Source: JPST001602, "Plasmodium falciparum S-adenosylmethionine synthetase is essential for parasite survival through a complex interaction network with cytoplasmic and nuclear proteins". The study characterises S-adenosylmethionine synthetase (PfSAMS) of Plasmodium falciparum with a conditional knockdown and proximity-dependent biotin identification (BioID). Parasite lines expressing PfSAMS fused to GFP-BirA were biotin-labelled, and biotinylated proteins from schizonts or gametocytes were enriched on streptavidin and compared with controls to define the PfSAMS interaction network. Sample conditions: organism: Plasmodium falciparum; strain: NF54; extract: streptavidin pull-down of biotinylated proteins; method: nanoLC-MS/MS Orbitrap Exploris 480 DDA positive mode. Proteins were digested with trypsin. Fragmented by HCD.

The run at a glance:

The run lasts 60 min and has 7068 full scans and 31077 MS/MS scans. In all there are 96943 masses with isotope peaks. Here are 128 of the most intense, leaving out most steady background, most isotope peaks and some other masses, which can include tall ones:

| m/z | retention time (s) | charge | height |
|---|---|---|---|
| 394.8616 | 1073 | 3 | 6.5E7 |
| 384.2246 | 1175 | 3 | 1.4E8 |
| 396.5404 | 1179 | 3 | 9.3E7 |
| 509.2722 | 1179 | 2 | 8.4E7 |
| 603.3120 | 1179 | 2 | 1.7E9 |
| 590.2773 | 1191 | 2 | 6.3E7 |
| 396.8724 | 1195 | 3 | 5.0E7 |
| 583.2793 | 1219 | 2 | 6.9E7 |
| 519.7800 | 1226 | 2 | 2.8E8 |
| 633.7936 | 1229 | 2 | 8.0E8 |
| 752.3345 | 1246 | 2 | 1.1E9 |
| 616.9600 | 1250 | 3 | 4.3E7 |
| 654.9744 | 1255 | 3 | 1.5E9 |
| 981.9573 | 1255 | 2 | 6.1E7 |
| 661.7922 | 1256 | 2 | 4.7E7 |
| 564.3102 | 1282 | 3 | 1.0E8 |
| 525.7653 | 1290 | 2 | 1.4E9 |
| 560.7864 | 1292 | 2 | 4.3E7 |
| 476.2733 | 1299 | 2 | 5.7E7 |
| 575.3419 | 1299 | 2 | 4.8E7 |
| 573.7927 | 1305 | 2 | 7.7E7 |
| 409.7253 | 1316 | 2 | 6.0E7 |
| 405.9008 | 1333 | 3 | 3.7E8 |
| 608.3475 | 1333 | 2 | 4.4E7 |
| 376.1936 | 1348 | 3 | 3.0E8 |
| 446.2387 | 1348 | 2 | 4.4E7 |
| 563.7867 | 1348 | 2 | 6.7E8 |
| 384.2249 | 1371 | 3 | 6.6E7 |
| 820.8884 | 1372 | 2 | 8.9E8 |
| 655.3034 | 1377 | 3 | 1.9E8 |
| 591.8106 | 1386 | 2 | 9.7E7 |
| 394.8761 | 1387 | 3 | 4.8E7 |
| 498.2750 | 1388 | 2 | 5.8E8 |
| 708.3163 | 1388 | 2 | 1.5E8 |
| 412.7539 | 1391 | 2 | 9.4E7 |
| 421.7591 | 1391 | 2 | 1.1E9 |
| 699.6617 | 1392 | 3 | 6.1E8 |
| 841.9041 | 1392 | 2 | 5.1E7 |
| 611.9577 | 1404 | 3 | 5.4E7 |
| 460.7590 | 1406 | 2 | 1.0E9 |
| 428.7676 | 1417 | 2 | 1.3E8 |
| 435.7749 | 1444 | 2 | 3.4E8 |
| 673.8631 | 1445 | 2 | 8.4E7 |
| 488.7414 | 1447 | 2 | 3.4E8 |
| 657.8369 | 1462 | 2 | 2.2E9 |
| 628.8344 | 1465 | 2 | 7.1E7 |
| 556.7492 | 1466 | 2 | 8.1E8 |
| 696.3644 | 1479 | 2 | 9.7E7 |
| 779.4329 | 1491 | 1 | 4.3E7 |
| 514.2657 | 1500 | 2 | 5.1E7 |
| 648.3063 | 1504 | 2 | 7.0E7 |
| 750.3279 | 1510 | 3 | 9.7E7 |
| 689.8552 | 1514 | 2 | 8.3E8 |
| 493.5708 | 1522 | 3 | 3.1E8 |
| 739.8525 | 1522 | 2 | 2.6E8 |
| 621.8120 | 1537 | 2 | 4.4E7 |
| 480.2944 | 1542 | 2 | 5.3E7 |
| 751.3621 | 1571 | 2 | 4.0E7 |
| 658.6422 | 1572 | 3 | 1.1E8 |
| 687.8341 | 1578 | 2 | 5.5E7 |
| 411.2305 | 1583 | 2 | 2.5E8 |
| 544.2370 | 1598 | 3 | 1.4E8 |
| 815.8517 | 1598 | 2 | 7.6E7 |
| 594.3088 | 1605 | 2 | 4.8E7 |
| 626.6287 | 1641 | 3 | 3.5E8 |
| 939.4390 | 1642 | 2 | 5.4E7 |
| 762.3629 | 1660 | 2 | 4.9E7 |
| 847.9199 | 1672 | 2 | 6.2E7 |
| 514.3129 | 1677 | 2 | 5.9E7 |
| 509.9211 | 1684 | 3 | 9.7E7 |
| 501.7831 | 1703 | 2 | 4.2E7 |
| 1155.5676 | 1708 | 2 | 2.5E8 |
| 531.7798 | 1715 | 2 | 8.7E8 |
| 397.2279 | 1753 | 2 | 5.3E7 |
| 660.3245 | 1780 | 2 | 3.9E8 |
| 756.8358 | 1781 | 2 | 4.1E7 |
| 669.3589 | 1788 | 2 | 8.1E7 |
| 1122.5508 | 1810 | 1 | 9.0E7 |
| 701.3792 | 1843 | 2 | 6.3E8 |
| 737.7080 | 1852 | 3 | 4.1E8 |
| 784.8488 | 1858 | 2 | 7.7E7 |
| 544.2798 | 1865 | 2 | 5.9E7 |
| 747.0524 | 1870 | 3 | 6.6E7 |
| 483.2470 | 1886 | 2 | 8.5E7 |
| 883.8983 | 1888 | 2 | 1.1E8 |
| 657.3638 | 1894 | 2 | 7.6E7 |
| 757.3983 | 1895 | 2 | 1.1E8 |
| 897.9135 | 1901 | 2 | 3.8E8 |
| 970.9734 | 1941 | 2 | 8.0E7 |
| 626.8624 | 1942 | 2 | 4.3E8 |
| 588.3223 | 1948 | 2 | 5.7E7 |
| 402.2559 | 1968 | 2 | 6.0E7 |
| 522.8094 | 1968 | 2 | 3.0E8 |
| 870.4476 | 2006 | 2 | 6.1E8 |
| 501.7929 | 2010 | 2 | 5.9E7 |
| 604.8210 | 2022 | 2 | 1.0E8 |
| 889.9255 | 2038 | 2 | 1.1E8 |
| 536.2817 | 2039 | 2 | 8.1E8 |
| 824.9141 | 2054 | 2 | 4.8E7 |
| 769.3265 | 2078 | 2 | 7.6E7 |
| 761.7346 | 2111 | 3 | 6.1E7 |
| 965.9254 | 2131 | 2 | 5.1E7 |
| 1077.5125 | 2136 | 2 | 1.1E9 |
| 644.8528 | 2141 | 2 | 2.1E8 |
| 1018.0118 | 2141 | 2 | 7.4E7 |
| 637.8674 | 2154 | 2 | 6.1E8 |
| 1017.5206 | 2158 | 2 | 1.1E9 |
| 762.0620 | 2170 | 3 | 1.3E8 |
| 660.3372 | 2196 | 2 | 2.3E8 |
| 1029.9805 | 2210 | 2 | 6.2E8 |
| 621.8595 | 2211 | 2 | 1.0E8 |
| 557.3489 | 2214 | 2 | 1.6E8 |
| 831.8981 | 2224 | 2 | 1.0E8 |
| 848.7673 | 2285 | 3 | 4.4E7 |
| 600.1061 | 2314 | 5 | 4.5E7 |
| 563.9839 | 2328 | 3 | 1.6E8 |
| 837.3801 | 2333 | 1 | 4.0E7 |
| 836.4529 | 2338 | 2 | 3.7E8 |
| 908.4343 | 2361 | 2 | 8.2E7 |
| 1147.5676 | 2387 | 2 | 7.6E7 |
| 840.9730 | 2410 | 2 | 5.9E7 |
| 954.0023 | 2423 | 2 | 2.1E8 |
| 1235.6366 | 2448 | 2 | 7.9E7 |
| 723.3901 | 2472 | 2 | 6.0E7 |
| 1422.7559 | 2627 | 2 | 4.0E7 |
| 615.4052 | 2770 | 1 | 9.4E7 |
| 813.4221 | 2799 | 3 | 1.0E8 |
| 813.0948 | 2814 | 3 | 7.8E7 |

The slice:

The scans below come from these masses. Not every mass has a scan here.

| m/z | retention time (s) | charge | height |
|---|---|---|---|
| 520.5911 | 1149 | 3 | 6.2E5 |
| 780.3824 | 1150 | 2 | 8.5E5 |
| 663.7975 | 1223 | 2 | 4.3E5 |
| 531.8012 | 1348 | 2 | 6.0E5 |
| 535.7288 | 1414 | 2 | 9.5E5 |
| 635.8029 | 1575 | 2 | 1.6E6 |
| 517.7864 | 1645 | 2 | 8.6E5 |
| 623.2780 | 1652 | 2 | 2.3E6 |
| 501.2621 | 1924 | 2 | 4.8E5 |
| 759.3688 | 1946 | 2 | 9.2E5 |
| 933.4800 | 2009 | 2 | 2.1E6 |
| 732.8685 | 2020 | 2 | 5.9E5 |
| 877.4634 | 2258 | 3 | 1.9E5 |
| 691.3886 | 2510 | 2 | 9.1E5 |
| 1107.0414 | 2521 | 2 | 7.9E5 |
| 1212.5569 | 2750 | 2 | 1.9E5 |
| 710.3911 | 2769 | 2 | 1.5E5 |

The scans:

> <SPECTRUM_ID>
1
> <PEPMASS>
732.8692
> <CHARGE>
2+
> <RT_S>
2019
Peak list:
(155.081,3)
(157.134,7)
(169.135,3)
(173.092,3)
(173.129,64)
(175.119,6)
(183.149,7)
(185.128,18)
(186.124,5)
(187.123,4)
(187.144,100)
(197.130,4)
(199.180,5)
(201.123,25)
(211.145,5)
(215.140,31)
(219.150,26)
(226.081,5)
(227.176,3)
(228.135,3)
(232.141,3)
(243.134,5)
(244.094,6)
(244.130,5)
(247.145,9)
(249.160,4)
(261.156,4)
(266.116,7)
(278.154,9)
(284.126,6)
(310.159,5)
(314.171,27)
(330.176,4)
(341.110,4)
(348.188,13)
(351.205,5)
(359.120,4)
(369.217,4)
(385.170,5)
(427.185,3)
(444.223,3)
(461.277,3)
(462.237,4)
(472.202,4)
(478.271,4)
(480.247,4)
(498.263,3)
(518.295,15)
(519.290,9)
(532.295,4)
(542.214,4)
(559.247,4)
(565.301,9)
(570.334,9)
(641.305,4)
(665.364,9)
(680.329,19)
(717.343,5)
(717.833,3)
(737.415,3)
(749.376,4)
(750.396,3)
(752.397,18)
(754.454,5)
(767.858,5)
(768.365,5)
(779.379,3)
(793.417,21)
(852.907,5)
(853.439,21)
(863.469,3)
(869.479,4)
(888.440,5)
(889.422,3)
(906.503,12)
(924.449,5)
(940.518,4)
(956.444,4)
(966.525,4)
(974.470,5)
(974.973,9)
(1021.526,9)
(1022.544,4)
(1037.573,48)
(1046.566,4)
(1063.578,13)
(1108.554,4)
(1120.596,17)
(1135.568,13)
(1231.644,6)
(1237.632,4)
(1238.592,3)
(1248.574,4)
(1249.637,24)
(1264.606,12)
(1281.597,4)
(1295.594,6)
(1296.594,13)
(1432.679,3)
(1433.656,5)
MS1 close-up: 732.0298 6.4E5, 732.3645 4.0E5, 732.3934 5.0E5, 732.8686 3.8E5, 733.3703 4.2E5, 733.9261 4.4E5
Candidates: {"SLENDLIDSSIMK": "99%"}
Labelled peaks:
278.154 → y2+
478.271 → y4+
565.301 → y5+
680.329 → y6+
793.417 → y7+
906.503 → y8+
1021.526 → y9+
1135.568 → y10+
1264.606 → y11+
201.123 → b2+
559.247 → b5+
427.185 → b4-NH3+
542.214 → b5-NH3+
173.129 → a2+
341.110 → internal END-H2O
359.120 → internal END
472.202 → internal LEND

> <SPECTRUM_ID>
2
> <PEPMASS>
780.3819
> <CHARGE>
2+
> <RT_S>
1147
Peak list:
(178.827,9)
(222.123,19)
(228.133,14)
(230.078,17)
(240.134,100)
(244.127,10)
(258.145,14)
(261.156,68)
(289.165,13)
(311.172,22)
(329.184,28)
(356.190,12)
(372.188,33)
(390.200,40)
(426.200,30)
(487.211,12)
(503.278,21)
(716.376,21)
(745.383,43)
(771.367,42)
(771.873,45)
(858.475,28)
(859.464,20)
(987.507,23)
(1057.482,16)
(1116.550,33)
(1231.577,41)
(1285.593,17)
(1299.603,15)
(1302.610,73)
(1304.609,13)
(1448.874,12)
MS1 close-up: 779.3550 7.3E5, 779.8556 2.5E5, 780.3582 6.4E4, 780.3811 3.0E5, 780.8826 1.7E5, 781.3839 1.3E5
Candidates: {"EKADEELNQIENK": "99%"}
Labelled peaks:
261.156 → y2+
390.200 → y3+
503.278 → y4+
745.383 → y6+
858.475 → y7+
987.507 → y8+
1116.550 → y9+
1231.577 → y10+
1302.610 → y11+
258.145 → b2+
329.184 → b3+
1057.482 → b9+
1299.603 → b11+
244.127 → y2-NH3+
372.188 → y3-H2O+
1285.593 → y11-NH3+
240.134 → b2-H2O+
311.172 → b3-H2O+
426.200 → b4-H2O+
771.367 → parent-H2O++
771.873 → parent-NH3++
228.133 → internal LN
356.190 → internal LNQ

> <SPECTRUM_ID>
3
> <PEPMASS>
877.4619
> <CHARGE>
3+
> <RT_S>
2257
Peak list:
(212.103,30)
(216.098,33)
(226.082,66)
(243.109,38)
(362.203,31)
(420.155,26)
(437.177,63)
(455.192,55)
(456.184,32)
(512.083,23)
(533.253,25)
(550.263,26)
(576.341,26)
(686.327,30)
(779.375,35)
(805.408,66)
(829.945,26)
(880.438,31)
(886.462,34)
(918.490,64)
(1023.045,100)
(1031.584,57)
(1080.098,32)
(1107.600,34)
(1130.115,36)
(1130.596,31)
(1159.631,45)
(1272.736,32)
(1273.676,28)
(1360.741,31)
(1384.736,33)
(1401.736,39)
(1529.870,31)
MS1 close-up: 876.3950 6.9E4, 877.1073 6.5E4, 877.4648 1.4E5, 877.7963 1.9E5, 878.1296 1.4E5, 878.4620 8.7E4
Candidates: {"ENQTISLADEKEIQILNDLTSQK": "99%"}
Labelled peaks:
362.203 → y3+
576.341 → y5+
805.408 → y7+
918.490 → y8+
1031.584 → y9+
1159.631 → y10+
1272.736 → y11+
1401.736 → y12+
1529.870 → y13+
829.945 → y14++
1023.045 → y18++
1130.115 → y20++
1384.736 → y12-NH3+
226.082 → b2-H2O+
455.192 → b4-H2O+
216.098 → a2+
243.109 → internal NQ

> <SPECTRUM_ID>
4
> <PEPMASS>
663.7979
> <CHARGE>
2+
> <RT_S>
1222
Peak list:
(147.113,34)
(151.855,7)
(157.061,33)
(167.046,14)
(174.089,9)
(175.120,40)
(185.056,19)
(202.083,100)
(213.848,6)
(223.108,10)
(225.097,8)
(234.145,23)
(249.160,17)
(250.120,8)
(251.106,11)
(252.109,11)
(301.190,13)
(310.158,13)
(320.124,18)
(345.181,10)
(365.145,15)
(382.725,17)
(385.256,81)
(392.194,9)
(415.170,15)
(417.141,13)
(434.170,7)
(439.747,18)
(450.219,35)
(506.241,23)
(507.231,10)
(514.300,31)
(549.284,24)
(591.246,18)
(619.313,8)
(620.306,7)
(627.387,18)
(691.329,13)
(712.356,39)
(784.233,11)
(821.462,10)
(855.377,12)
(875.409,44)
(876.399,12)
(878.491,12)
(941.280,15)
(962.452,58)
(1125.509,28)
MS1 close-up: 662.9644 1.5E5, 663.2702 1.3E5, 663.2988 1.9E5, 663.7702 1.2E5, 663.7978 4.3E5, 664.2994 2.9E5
Candidates: {"SNYSYYVSESK": "99%"}
Labelled peaks:
147.113 → y1+
234.145 → y2+
450.219 → y4+
549.284 → y5+
712.356 → y6+
875.409 → y7+
962.452 → y8+
1125.509 → y9+
202.083 → b2+
365.145 → b3+
345.181 → y3-H2O+
185.056 → b2-NH3+
434.170 → b4-H2O+
174.089 → a2+

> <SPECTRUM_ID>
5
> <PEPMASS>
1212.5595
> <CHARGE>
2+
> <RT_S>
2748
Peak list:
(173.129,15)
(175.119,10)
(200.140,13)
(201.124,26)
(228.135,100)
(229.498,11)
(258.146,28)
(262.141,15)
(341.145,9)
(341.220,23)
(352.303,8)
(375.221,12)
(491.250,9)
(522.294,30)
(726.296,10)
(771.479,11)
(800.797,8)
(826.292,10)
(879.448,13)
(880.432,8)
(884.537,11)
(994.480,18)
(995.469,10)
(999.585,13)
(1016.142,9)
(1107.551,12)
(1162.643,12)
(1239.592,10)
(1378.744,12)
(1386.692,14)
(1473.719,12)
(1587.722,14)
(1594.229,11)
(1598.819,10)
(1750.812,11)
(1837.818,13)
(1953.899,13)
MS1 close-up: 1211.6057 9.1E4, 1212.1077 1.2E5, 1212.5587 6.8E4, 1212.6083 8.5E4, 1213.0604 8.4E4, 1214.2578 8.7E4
Candidates: {"INIMDSYDSFMLDEDIFIDK": "99%"}
Labelled peaks:
262.141 → y2+
375.221 → y3+
522.294 → y4+
879.448 → y7+
994.480 → y8+
1107.551 → y9+
1587.722 → y13+
1750.812 → y14+
1837.818 → y15+
228.135 → b2+
341.220 → b3+
200.140 → a2+

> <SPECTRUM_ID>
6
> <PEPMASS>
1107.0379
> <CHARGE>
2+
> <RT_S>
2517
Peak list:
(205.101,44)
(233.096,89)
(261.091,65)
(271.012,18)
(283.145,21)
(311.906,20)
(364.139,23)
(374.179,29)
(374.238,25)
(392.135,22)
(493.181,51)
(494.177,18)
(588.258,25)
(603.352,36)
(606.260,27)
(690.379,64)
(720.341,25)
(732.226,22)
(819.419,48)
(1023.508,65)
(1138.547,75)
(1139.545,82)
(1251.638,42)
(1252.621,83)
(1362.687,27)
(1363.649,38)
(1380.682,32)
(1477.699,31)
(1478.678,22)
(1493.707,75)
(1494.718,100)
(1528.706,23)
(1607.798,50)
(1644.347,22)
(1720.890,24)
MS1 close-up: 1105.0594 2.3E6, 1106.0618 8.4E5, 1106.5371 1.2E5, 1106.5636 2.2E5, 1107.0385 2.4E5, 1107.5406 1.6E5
Candidates: {"TMMELLNQ[Deamidated]LDGFESTQNIK": "55%", "TMMELLN[Deamidated]QLDGFESTQNIK": "30%"}
Labelled peaks, assuming the first:
374.238 → y3+
603.352 → y5+
690.379 → y6+
819.419 → y7+
1023.508 → y9+
1138.547 → y10+
1251.638 → y11+
1380.682 → y12+
1494.718 → y13+
1607.798 → y14+
1720.890 → y15+
233.096 → b2+
364.139 → b3+
493.181 → b4+
606.260 → b5+
1363.649 → y12-NH3+
1477.699 → y13-NH3+
588.258 → b5-H2O+
205.101 → a2+
261.091 → internal ME
374.179 → internal MEL
392.135 → internal MME
1139.545 → y10+ 13C

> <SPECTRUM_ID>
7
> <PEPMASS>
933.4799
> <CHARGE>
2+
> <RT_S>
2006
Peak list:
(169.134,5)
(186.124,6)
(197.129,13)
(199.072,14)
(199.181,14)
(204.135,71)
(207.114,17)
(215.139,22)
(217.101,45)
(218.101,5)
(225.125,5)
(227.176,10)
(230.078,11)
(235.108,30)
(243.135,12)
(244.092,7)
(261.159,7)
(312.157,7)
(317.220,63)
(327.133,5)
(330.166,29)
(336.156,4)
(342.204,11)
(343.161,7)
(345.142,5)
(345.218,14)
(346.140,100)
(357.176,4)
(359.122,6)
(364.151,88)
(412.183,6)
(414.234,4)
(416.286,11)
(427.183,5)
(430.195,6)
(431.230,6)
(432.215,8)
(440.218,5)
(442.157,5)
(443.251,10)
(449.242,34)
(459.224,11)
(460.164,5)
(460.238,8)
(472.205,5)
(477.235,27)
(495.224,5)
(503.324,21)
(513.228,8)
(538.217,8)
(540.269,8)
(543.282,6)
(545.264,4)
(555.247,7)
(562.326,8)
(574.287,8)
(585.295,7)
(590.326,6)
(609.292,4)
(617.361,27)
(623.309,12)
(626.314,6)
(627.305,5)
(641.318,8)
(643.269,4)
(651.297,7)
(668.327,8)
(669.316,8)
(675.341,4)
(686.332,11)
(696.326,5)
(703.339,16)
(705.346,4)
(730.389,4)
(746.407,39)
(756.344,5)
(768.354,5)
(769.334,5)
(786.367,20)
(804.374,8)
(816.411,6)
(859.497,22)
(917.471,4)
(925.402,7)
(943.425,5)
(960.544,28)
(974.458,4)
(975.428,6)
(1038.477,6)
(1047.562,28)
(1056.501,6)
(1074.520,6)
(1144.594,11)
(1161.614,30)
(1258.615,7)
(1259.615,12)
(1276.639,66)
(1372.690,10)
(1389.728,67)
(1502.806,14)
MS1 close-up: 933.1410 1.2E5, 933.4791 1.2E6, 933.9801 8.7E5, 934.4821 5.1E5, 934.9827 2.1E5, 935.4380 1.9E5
Candidates: {"FSEILDNSTIENSVIGK": "99%"}
Labelled peaks:
204.135 → y2+
317.220 → y3+
416.286 → y4+
503.324 → y5+
617.361 → y6+
746.407 → y7+
859.497 → y8+
960.544 → y9+
1047.562 → y10+
1161.614 → y11+
1276.639 → y12+
1389.728 → y13+
1502.806 → y14+
235.108 → b2+
364.151 → b3+
477.235 → b4+
590.326 → b5+
705.346 → b6+
186.124 → y2-H2O+
1144.594 → y11-NH3+
1258.615 → y12-H2O+
1259.615 → y12-NH3+
1372.690 → y13-NH3+
217.101 → b2-H2O+
346.140 → b3-H2O+
459.224 → b4-H2O+
207.114 → a2+
336.156 → a3+
449.242 → a4+
562.326 → a5+
197.129 → internal TI-H2O
199.181 → internal IL-CO
215.139 → internal TI
225.125 → internal EI-H2O
227.176 → internal IL
230.078 → internal DN
243.135 → internal EI
244.092 → internal EN
312.157 → internal SEI-H2O
330.166 → internal SEI
342.204 → internal ILD
343.161 → internal LDN
357.176 → internal IEN
414.234 → internal NSVI
430.195 → internal LDNS
443.251 → internal SEIL
218.101 → b2-H2O+ 13C

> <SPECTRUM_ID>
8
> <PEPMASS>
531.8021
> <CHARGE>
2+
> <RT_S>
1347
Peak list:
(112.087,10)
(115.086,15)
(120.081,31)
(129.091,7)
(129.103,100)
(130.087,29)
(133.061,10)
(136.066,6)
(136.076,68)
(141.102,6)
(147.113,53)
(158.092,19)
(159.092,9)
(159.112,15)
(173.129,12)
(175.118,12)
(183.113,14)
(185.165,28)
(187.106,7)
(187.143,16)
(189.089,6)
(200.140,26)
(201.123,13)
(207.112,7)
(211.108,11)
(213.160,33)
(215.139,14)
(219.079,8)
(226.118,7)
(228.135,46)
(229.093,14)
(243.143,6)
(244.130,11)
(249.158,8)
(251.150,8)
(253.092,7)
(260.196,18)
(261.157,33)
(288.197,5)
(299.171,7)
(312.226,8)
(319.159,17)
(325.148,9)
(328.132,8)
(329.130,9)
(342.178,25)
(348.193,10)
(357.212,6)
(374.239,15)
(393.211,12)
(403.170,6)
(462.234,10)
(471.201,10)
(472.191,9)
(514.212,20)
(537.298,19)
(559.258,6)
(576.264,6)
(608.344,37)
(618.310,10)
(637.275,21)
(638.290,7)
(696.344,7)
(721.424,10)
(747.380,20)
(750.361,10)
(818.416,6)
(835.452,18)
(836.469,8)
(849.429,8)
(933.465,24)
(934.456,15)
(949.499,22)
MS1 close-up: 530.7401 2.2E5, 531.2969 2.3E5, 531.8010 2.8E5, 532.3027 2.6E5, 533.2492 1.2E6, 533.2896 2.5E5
Candidates: {"INNIAYINK": "99%"}
Labelled peaks:
147.113 → y1+
261.157 → y2+
374.239 → y3+
537.298 → y4+
608.344 → y5+
721.424 → y6+
835.452 → y7+
949.499 → y8+
228.135 → b2+
342.178 → b3+
129.103 → y1-H2O+
130.087 → y1-NH3+
243.143 → y2-H2O+
244.130 → y2-NH3+
357.212 → y3-NH3+
211.108 → b2-NH3+
325.148 → b3-NH3+
200.140 → a2+
299.171 → internal NIA
348.193 → internal IAY
462.234 → internal NIAY
136.076 → immonium Y

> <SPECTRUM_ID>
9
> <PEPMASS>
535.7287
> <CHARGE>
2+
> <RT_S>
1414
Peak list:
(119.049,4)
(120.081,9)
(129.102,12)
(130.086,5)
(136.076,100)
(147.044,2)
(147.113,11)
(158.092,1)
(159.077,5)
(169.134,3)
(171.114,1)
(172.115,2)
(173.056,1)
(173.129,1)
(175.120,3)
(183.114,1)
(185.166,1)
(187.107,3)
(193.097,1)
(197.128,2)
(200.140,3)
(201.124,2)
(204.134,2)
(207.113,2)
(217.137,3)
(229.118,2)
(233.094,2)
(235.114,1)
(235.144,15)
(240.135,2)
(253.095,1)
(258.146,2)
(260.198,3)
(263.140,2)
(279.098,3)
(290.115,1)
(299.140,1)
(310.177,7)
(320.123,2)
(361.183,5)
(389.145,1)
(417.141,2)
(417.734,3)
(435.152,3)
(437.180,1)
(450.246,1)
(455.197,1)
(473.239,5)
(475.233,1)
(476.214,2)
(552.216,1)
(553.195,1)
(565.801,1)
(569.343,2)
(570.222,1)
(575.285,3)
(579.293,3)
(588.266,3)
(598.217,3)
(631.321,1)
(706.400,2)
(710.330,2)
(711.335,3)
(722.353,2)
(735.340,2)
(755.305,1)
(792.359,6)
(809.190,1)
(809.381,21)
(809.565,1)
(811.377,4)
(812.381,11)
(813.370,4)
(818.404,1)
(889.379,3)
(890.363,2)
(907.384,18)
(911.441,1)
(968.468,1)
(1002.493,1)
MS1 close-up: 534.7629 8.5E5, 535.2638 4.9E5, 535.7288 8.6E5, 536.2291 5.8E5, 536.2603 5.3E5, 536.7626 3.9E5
Candidates: {"YDLC[Carbamidomethyl]EENK": "85%"}
Labelled peaks:
147.113 → y1+
792.359 → y6+
907.384 → y7+
279.098 → b2+
552.216 → b4+
129.102 → y1-H2O+
130.086 → y1-NH3+
889.379 → y7-H2O+
890.363 → y7-NH3+
201.124 → internal DL-CO
229.118 → internal DL
136.076 → immonium Y
Apparently also in the isolation window: TGVTMEQFR, 2+, precursor 534.76. Ions: b2+ 159.077, y1+ 175.120, b3+ 258.146, y3+ 450.246, y4+ 579.293, y5+ 710.330, y6+ 811.377

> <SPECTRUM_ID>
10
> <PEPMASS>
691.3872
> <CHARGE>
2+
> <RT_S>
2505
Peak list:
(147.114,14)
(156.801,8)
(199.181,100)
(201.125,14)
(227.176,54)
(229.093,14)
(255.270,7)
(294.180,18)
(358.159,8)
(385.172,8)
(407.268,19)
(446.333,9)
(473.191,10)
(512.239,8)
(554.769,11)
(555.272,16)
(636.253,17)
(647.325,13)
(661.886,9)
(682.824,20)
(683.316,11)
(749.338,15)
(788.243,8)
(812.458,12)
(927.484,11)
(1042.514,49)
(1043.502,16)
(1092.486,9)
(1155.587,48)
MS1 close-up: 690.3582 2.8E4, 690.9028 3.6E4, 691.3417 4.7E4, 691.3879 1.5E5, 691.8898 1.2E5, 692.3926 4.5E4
Candidates: {"LLIDDELYLFK": "99%"}
Labelled peaks:
147.114 → y1+
294.180 → y2+
407.268 → y3+
812.458 → y6+
927.484 → y7+
1042.514 → y8+
1155.587 → y9+
227.176 → b2+
199.181 → a2+
358.159 → internal DEL
473.191 → internal IDDE

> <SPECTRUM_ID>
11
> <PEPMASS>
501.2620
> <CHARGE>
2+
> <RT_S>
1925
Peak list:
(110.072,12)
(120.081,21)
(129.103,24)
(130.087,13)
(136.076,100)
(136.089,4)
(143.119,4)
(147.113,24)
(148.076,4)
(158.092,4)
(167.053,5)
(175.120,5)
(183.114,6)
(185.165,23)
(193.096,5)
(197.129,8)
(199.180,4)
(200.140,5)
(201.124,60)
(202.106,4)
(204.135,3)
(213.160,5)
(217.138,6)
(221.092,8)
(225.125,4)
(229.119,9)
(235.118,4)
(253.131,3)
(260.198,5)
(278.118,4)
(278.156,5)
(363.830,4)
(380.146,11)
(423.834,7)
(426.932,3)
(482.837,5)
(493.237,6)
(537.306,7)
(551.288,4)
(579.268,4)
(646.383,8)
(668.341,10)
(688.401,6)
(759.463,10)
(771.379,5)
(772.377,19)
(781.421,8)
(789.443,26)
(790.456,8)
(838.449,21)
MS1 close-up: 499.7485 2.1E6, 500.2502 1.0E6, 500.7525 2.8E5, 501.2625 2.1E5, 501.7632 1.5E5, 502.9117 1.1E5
Candidates: {"YGLMNYLK": "99%"}
Labelled peaks:
147.113 → y1+
260.198 → y2+
537.306 → y4+
668.341 → y5+
781.421 → y6+
838.449 → y7+
221.092 → b2+
579.268 → b5+
129.103 → y1-H2O+
130.087 → y1-NH3+
193.096 → a2+
136.076 → immonium Y

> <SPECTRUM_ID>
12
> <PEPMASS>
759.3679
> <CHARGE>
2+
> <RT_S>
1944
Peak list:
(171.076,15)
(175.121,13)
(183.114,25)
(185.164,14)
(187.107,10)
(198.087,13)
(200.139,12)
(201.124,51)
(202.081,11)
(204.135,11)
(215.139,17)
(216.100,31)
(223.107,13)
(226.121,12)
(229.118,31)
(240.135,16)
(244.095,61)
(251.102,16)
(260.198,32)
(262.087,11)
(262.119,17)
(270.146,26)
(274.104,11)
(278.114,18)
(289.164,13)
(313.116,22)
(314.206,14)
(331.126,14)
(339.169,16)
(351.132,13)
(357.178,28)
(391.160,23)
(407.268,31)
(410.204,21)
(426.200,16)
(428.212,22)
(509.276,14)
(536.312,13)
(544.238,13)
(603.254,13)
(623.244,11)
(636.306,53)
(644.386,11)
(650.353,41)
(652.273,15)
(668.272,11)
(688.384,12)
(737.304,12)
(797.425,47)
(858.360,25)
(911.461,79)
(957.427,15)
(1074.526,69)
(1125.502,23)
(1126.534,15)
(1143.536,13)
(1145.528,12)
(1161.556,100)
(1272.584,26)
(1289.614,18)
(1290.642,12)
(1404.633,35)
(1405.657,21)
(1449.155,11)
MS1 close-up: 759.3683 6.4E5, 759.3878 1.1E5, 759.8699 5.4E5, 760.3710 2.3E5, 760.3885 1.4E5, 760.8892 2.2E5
Candidates: {"IDQSYNFNEFIK": "99%"}
Labelled peaks:
260.198 → y2+
407.268 → y3+
536.312 → y4+
650.353 → y5+
797.425 → y6+
911.461 → y7+
1074.526 → y8+
1161.556 → y9+
1289.614 → y10+
1404.633 → y11+
229.118 → b2+
357.178 → b3+
1143.536 → y9-H2O+
1272.584 → y10-NH3+
636.306 → y10-H2O++
339.169 → b3-H2O+
426.200 → b4-H2O+
201.124 → a2+
198.087 → internal QS-H2O
216.100 → internal QS
223.107 → internal SY-CO
244.095 → internal DQ
251.102 → internal SY
262.119 → internal NF
278.114 → internal YN
313.116 → internal DQS-H2O
331.126 → internal DQS
391.160 → internal FNE

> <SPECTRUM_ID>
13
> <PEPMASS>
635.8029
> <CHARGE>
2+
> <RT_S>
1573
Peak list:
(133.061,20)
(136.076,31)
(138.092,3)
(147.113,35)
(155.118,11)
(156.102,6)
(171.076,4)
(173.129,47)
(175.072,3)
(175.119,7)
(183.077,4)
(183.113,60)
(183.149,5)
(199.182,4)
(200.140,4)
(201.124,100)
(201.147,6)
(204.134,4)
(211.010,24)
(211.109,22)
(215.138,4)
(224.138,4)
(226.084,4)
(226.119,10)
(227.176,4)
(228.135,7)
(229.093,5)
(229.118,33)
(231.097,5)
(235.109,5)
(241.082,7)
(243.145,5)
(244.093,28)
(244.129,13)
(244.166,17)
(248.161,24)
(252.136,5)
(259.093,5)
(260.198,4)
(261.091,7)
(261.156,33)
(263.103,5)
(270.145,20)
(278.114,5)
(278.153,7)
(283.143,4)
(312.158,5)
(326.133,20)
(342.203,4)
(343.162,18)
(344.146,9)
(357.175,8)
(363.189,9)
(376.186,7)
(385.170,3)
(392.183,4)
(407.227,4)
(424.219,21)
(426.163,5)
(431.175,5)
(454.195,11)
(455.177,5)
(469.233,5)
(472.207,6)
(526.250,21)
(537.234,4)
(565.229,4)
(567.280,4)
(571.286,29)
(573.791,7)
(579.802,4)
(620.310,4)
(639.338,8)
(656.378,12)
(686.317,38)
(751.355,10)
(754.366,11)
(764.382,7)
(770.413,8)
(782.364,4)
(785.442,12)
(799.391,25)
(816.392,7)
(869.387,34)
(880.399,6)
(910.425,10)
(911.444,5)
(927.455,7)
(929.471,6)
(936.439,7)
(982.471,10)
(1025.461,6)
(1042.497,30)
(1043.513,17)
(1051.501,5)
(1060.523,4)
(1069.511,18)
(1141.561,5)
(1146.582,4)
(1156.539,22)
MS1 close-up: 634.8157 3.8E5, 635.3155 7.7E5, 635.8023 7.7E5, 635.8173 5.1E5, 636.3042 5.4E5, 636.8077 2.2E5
Candidates: {"EVDQLDFYNK": "99%"}
Labelled peaks:
147.113 → y1+
261.156 → y2+
424.219 → y3+
571.286 → y4+
686.317 → y5+
799.391 → y6+
927.455 → y7+
1042.497 → y8+
1141.561 → y9+
229.118 → b2+
344.146 → b3+
472.207 → b4+
243.145 → y2-H2O+
244.129 → y2-NH3+
782.364 → y6-NH3+
910.425 → y7-NH3+
1025.461 → y8-NH3+
211.109 → b2-H2O+
326.133 → b3-H2O+
454.195 → b4-H2O+
455.177 → b4-NH3+
567.280 → b5-H2O+
201.124 → a2+
235.109 → internal DF-CO
244.093 → internal DQ
263.103 → internal DF
278.114 → internal YN
343.162 → internal VDQ
357.175 → internal DQL
376.186 → internal LDF
136.076 → immonium Y

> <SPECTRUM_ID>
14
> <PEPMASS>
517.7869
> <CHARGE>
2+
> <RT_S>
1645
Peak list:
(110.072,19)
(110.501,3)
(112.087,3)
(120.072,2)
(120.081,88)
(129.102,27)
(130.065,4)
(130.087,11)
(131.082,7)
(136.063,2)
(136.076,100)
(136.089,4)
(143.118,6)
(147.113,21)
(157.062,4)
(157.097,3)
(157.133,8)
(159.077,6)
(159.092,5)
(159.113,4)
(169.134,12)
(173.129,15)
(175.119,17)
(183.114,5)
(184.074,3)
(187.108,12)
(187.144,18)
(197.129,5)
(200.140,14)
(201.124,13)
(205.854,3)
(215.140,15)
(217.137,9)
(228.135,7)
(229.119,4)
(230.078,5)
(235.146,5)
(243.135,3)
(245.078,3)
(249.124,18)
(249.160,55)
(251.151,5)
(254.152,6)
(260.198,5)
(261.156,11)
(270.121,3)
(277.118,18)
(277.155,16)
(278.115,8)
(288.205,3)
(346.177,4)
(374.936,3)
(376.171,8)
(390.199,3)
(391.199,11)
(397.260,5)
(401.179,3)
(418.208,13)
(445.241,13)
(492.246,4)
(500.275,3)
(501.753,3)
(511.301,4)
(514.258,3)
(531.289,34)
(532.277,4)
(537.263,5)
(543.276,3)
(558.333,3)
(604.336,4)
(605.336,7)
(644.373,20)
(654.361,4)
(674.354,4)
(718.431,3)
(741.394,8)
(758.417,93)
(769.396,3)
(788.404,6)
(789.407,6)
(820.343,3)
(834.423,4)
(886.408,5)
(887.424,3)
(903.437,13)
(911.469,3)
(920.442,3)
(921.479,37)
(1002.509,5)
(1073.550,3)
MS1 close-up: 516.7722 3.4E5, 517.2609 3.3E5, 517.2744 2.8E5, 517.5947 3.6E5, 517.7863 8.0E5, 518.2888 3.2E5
Candidates: {"INYLLDQR": "95%"}
Labelled peaks:
175.119 → y1+
418.208 → y3+
531.289 → y4+
644.373 → y5+
921.479 → y7+
228.135 → b2+
391.199 → b3+
401.179 → y3-NH3+
514.258 → y4-NH3+
200.140 → a2+
112.087 → immonium R-NH3
136.076 → immonium Y

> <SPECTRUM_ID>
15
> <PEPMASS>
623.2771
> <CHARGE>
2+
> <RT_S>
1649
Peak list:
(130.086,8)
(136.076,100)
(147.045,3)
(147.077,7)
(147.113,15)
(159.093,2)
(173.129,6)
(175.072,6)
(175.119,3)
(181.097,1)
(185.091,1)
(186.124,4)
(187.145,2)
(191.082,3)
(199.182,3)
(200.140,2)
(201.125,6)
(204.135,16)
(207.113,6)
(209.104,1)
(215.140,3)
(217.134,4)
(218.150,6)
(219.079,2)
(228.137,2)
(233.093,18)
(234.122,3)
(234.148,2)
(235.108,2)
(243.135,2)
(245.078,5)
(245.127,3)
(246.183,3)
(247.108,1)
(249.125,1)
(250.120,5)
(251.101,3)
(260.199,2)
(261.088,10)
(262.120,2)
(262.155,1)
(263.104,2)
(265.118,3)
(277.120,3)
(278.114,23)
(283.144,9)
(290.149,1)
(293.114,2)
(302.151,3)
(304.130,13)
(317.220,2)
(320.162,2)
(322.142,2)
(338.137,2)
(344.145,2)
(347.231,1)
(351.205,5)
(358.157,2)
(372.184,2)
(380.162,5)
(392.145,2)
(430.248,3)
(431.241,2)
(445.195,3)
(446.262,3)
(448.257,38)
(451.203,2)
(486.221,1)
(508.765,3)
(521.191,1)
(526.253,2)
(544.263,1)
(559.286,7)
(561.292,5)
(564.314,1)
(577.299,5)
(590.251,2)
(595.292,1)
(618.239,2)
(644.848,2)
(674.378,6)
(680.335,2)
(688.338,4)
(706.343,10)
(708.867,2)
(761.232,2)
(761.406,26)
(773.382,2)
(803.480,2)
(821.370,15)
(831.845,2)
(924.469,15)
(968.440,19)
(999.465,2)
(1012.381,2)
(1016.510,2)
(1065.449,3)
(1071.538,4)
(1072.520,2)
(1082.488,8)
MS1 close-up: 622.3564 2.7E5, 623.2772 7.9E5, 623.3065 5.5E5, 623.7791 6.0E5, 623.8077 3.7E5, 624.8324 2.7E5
Candidates: {"YNFDEEPFGK": "99%"}
Labelled peaks:
147.113 → y1+
204.135 → y2+
351.205 → y3+
448.257 → y4+
577.299 → y5+
706.343 → y6+
821.370 → y7+
968.440 → y8+
1082.488 → y9+
278.114 → b2+
130.086 → y1-NH3+
186.124 → y2-H2O+
430.248 → y4-H2O+
559.286 → y5-H2O+
688.338 → y6-H2O+
1065.449 → y9-NH3+
261.088 → b2-NH3+
250.120 → a2+
217.134 → internal PF-CO
234.122 → internal NF-CO
235.108 → internal FD-CO
245.078 → internal DE
245.127 → internal PF
262.120 → internal NF
263.104 → internal FD
302.151 → internal PFG
392.145 → internal FDE
521.191 → internal FDEE
136.076 → immonium Y
Apparently also in the isolation window: SSFYSIDEVAK, 2+, precursor 623.31. Ions: b2+ 175.072, y2+ 218.150, y3+ 317.220, b3+ 322.142, y4+ 446.262, y5+ 561.292, y6+ 674.378, y7+ 761.406, y8+ 924.469, y9+ 1071.538

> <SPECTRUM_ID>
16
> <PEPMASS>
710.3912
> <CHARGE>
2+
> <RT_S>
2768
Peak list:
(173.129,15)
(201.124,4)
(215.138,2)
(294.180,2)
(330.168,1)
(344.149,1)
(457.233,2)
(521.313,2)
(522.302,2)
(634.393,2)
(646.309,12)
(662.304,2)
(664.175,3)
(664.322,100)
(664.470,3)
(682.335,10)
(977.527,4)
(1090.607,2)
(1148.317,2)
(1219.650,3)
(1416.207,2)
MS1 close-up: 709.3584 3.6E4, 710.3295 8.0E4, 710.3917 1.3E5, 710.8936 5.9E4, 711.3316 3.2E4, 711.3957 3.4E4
Candidates: {"SIEIDDIINIFK": "95%"}
Labelled peaks:
294.180 → y2+
521.313 → y4+
634.393 → y5+
977.527 → y8+
1090.607 → y9+
1219.650 → y10+
201.124 → b2+
330.168 → b3+
173.129 → a2+

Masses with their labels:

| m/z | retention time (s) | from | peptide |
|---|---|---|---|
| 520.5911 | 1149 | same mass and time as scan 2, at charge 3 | EKADEELNQIENK |
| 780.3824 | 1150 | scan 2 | EKADEELNQIENK |
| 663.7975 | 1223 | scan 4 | SNYSYYVSESK |
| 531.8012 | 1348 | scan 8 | INNIAYINK |
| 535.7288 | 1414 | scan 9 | YDLC[Carbamidomethyl]EENK |
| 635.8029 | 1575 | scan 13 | EVDQLDFYNK |
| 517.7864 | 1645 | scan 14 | INYLLDQR |
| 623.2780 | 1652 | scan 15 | YNFDEEPFGK |
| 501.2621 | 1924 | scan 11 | YGLMNYLK |
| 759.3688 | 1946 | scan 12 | IDQSYNFNEFIK |
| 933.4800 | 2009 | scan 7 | FSEILDNSTIENSVIGK |
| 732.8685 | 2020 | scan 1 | SLENDLIDSSIMK |
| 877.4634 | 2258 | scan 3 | ENQTISLADEKEIQILNDLTSQK |
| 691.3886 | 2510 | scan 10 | LLIDDELYLFK |
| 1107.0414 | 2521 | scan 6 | TMMELLNQ[Deamidated]LDGFESTQNIK (site uncertain) |
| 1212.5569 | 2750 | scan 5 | INIMDSYDSFMLDEDIFIDK |
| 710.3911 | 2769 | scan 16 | SIEIDDIINIFK |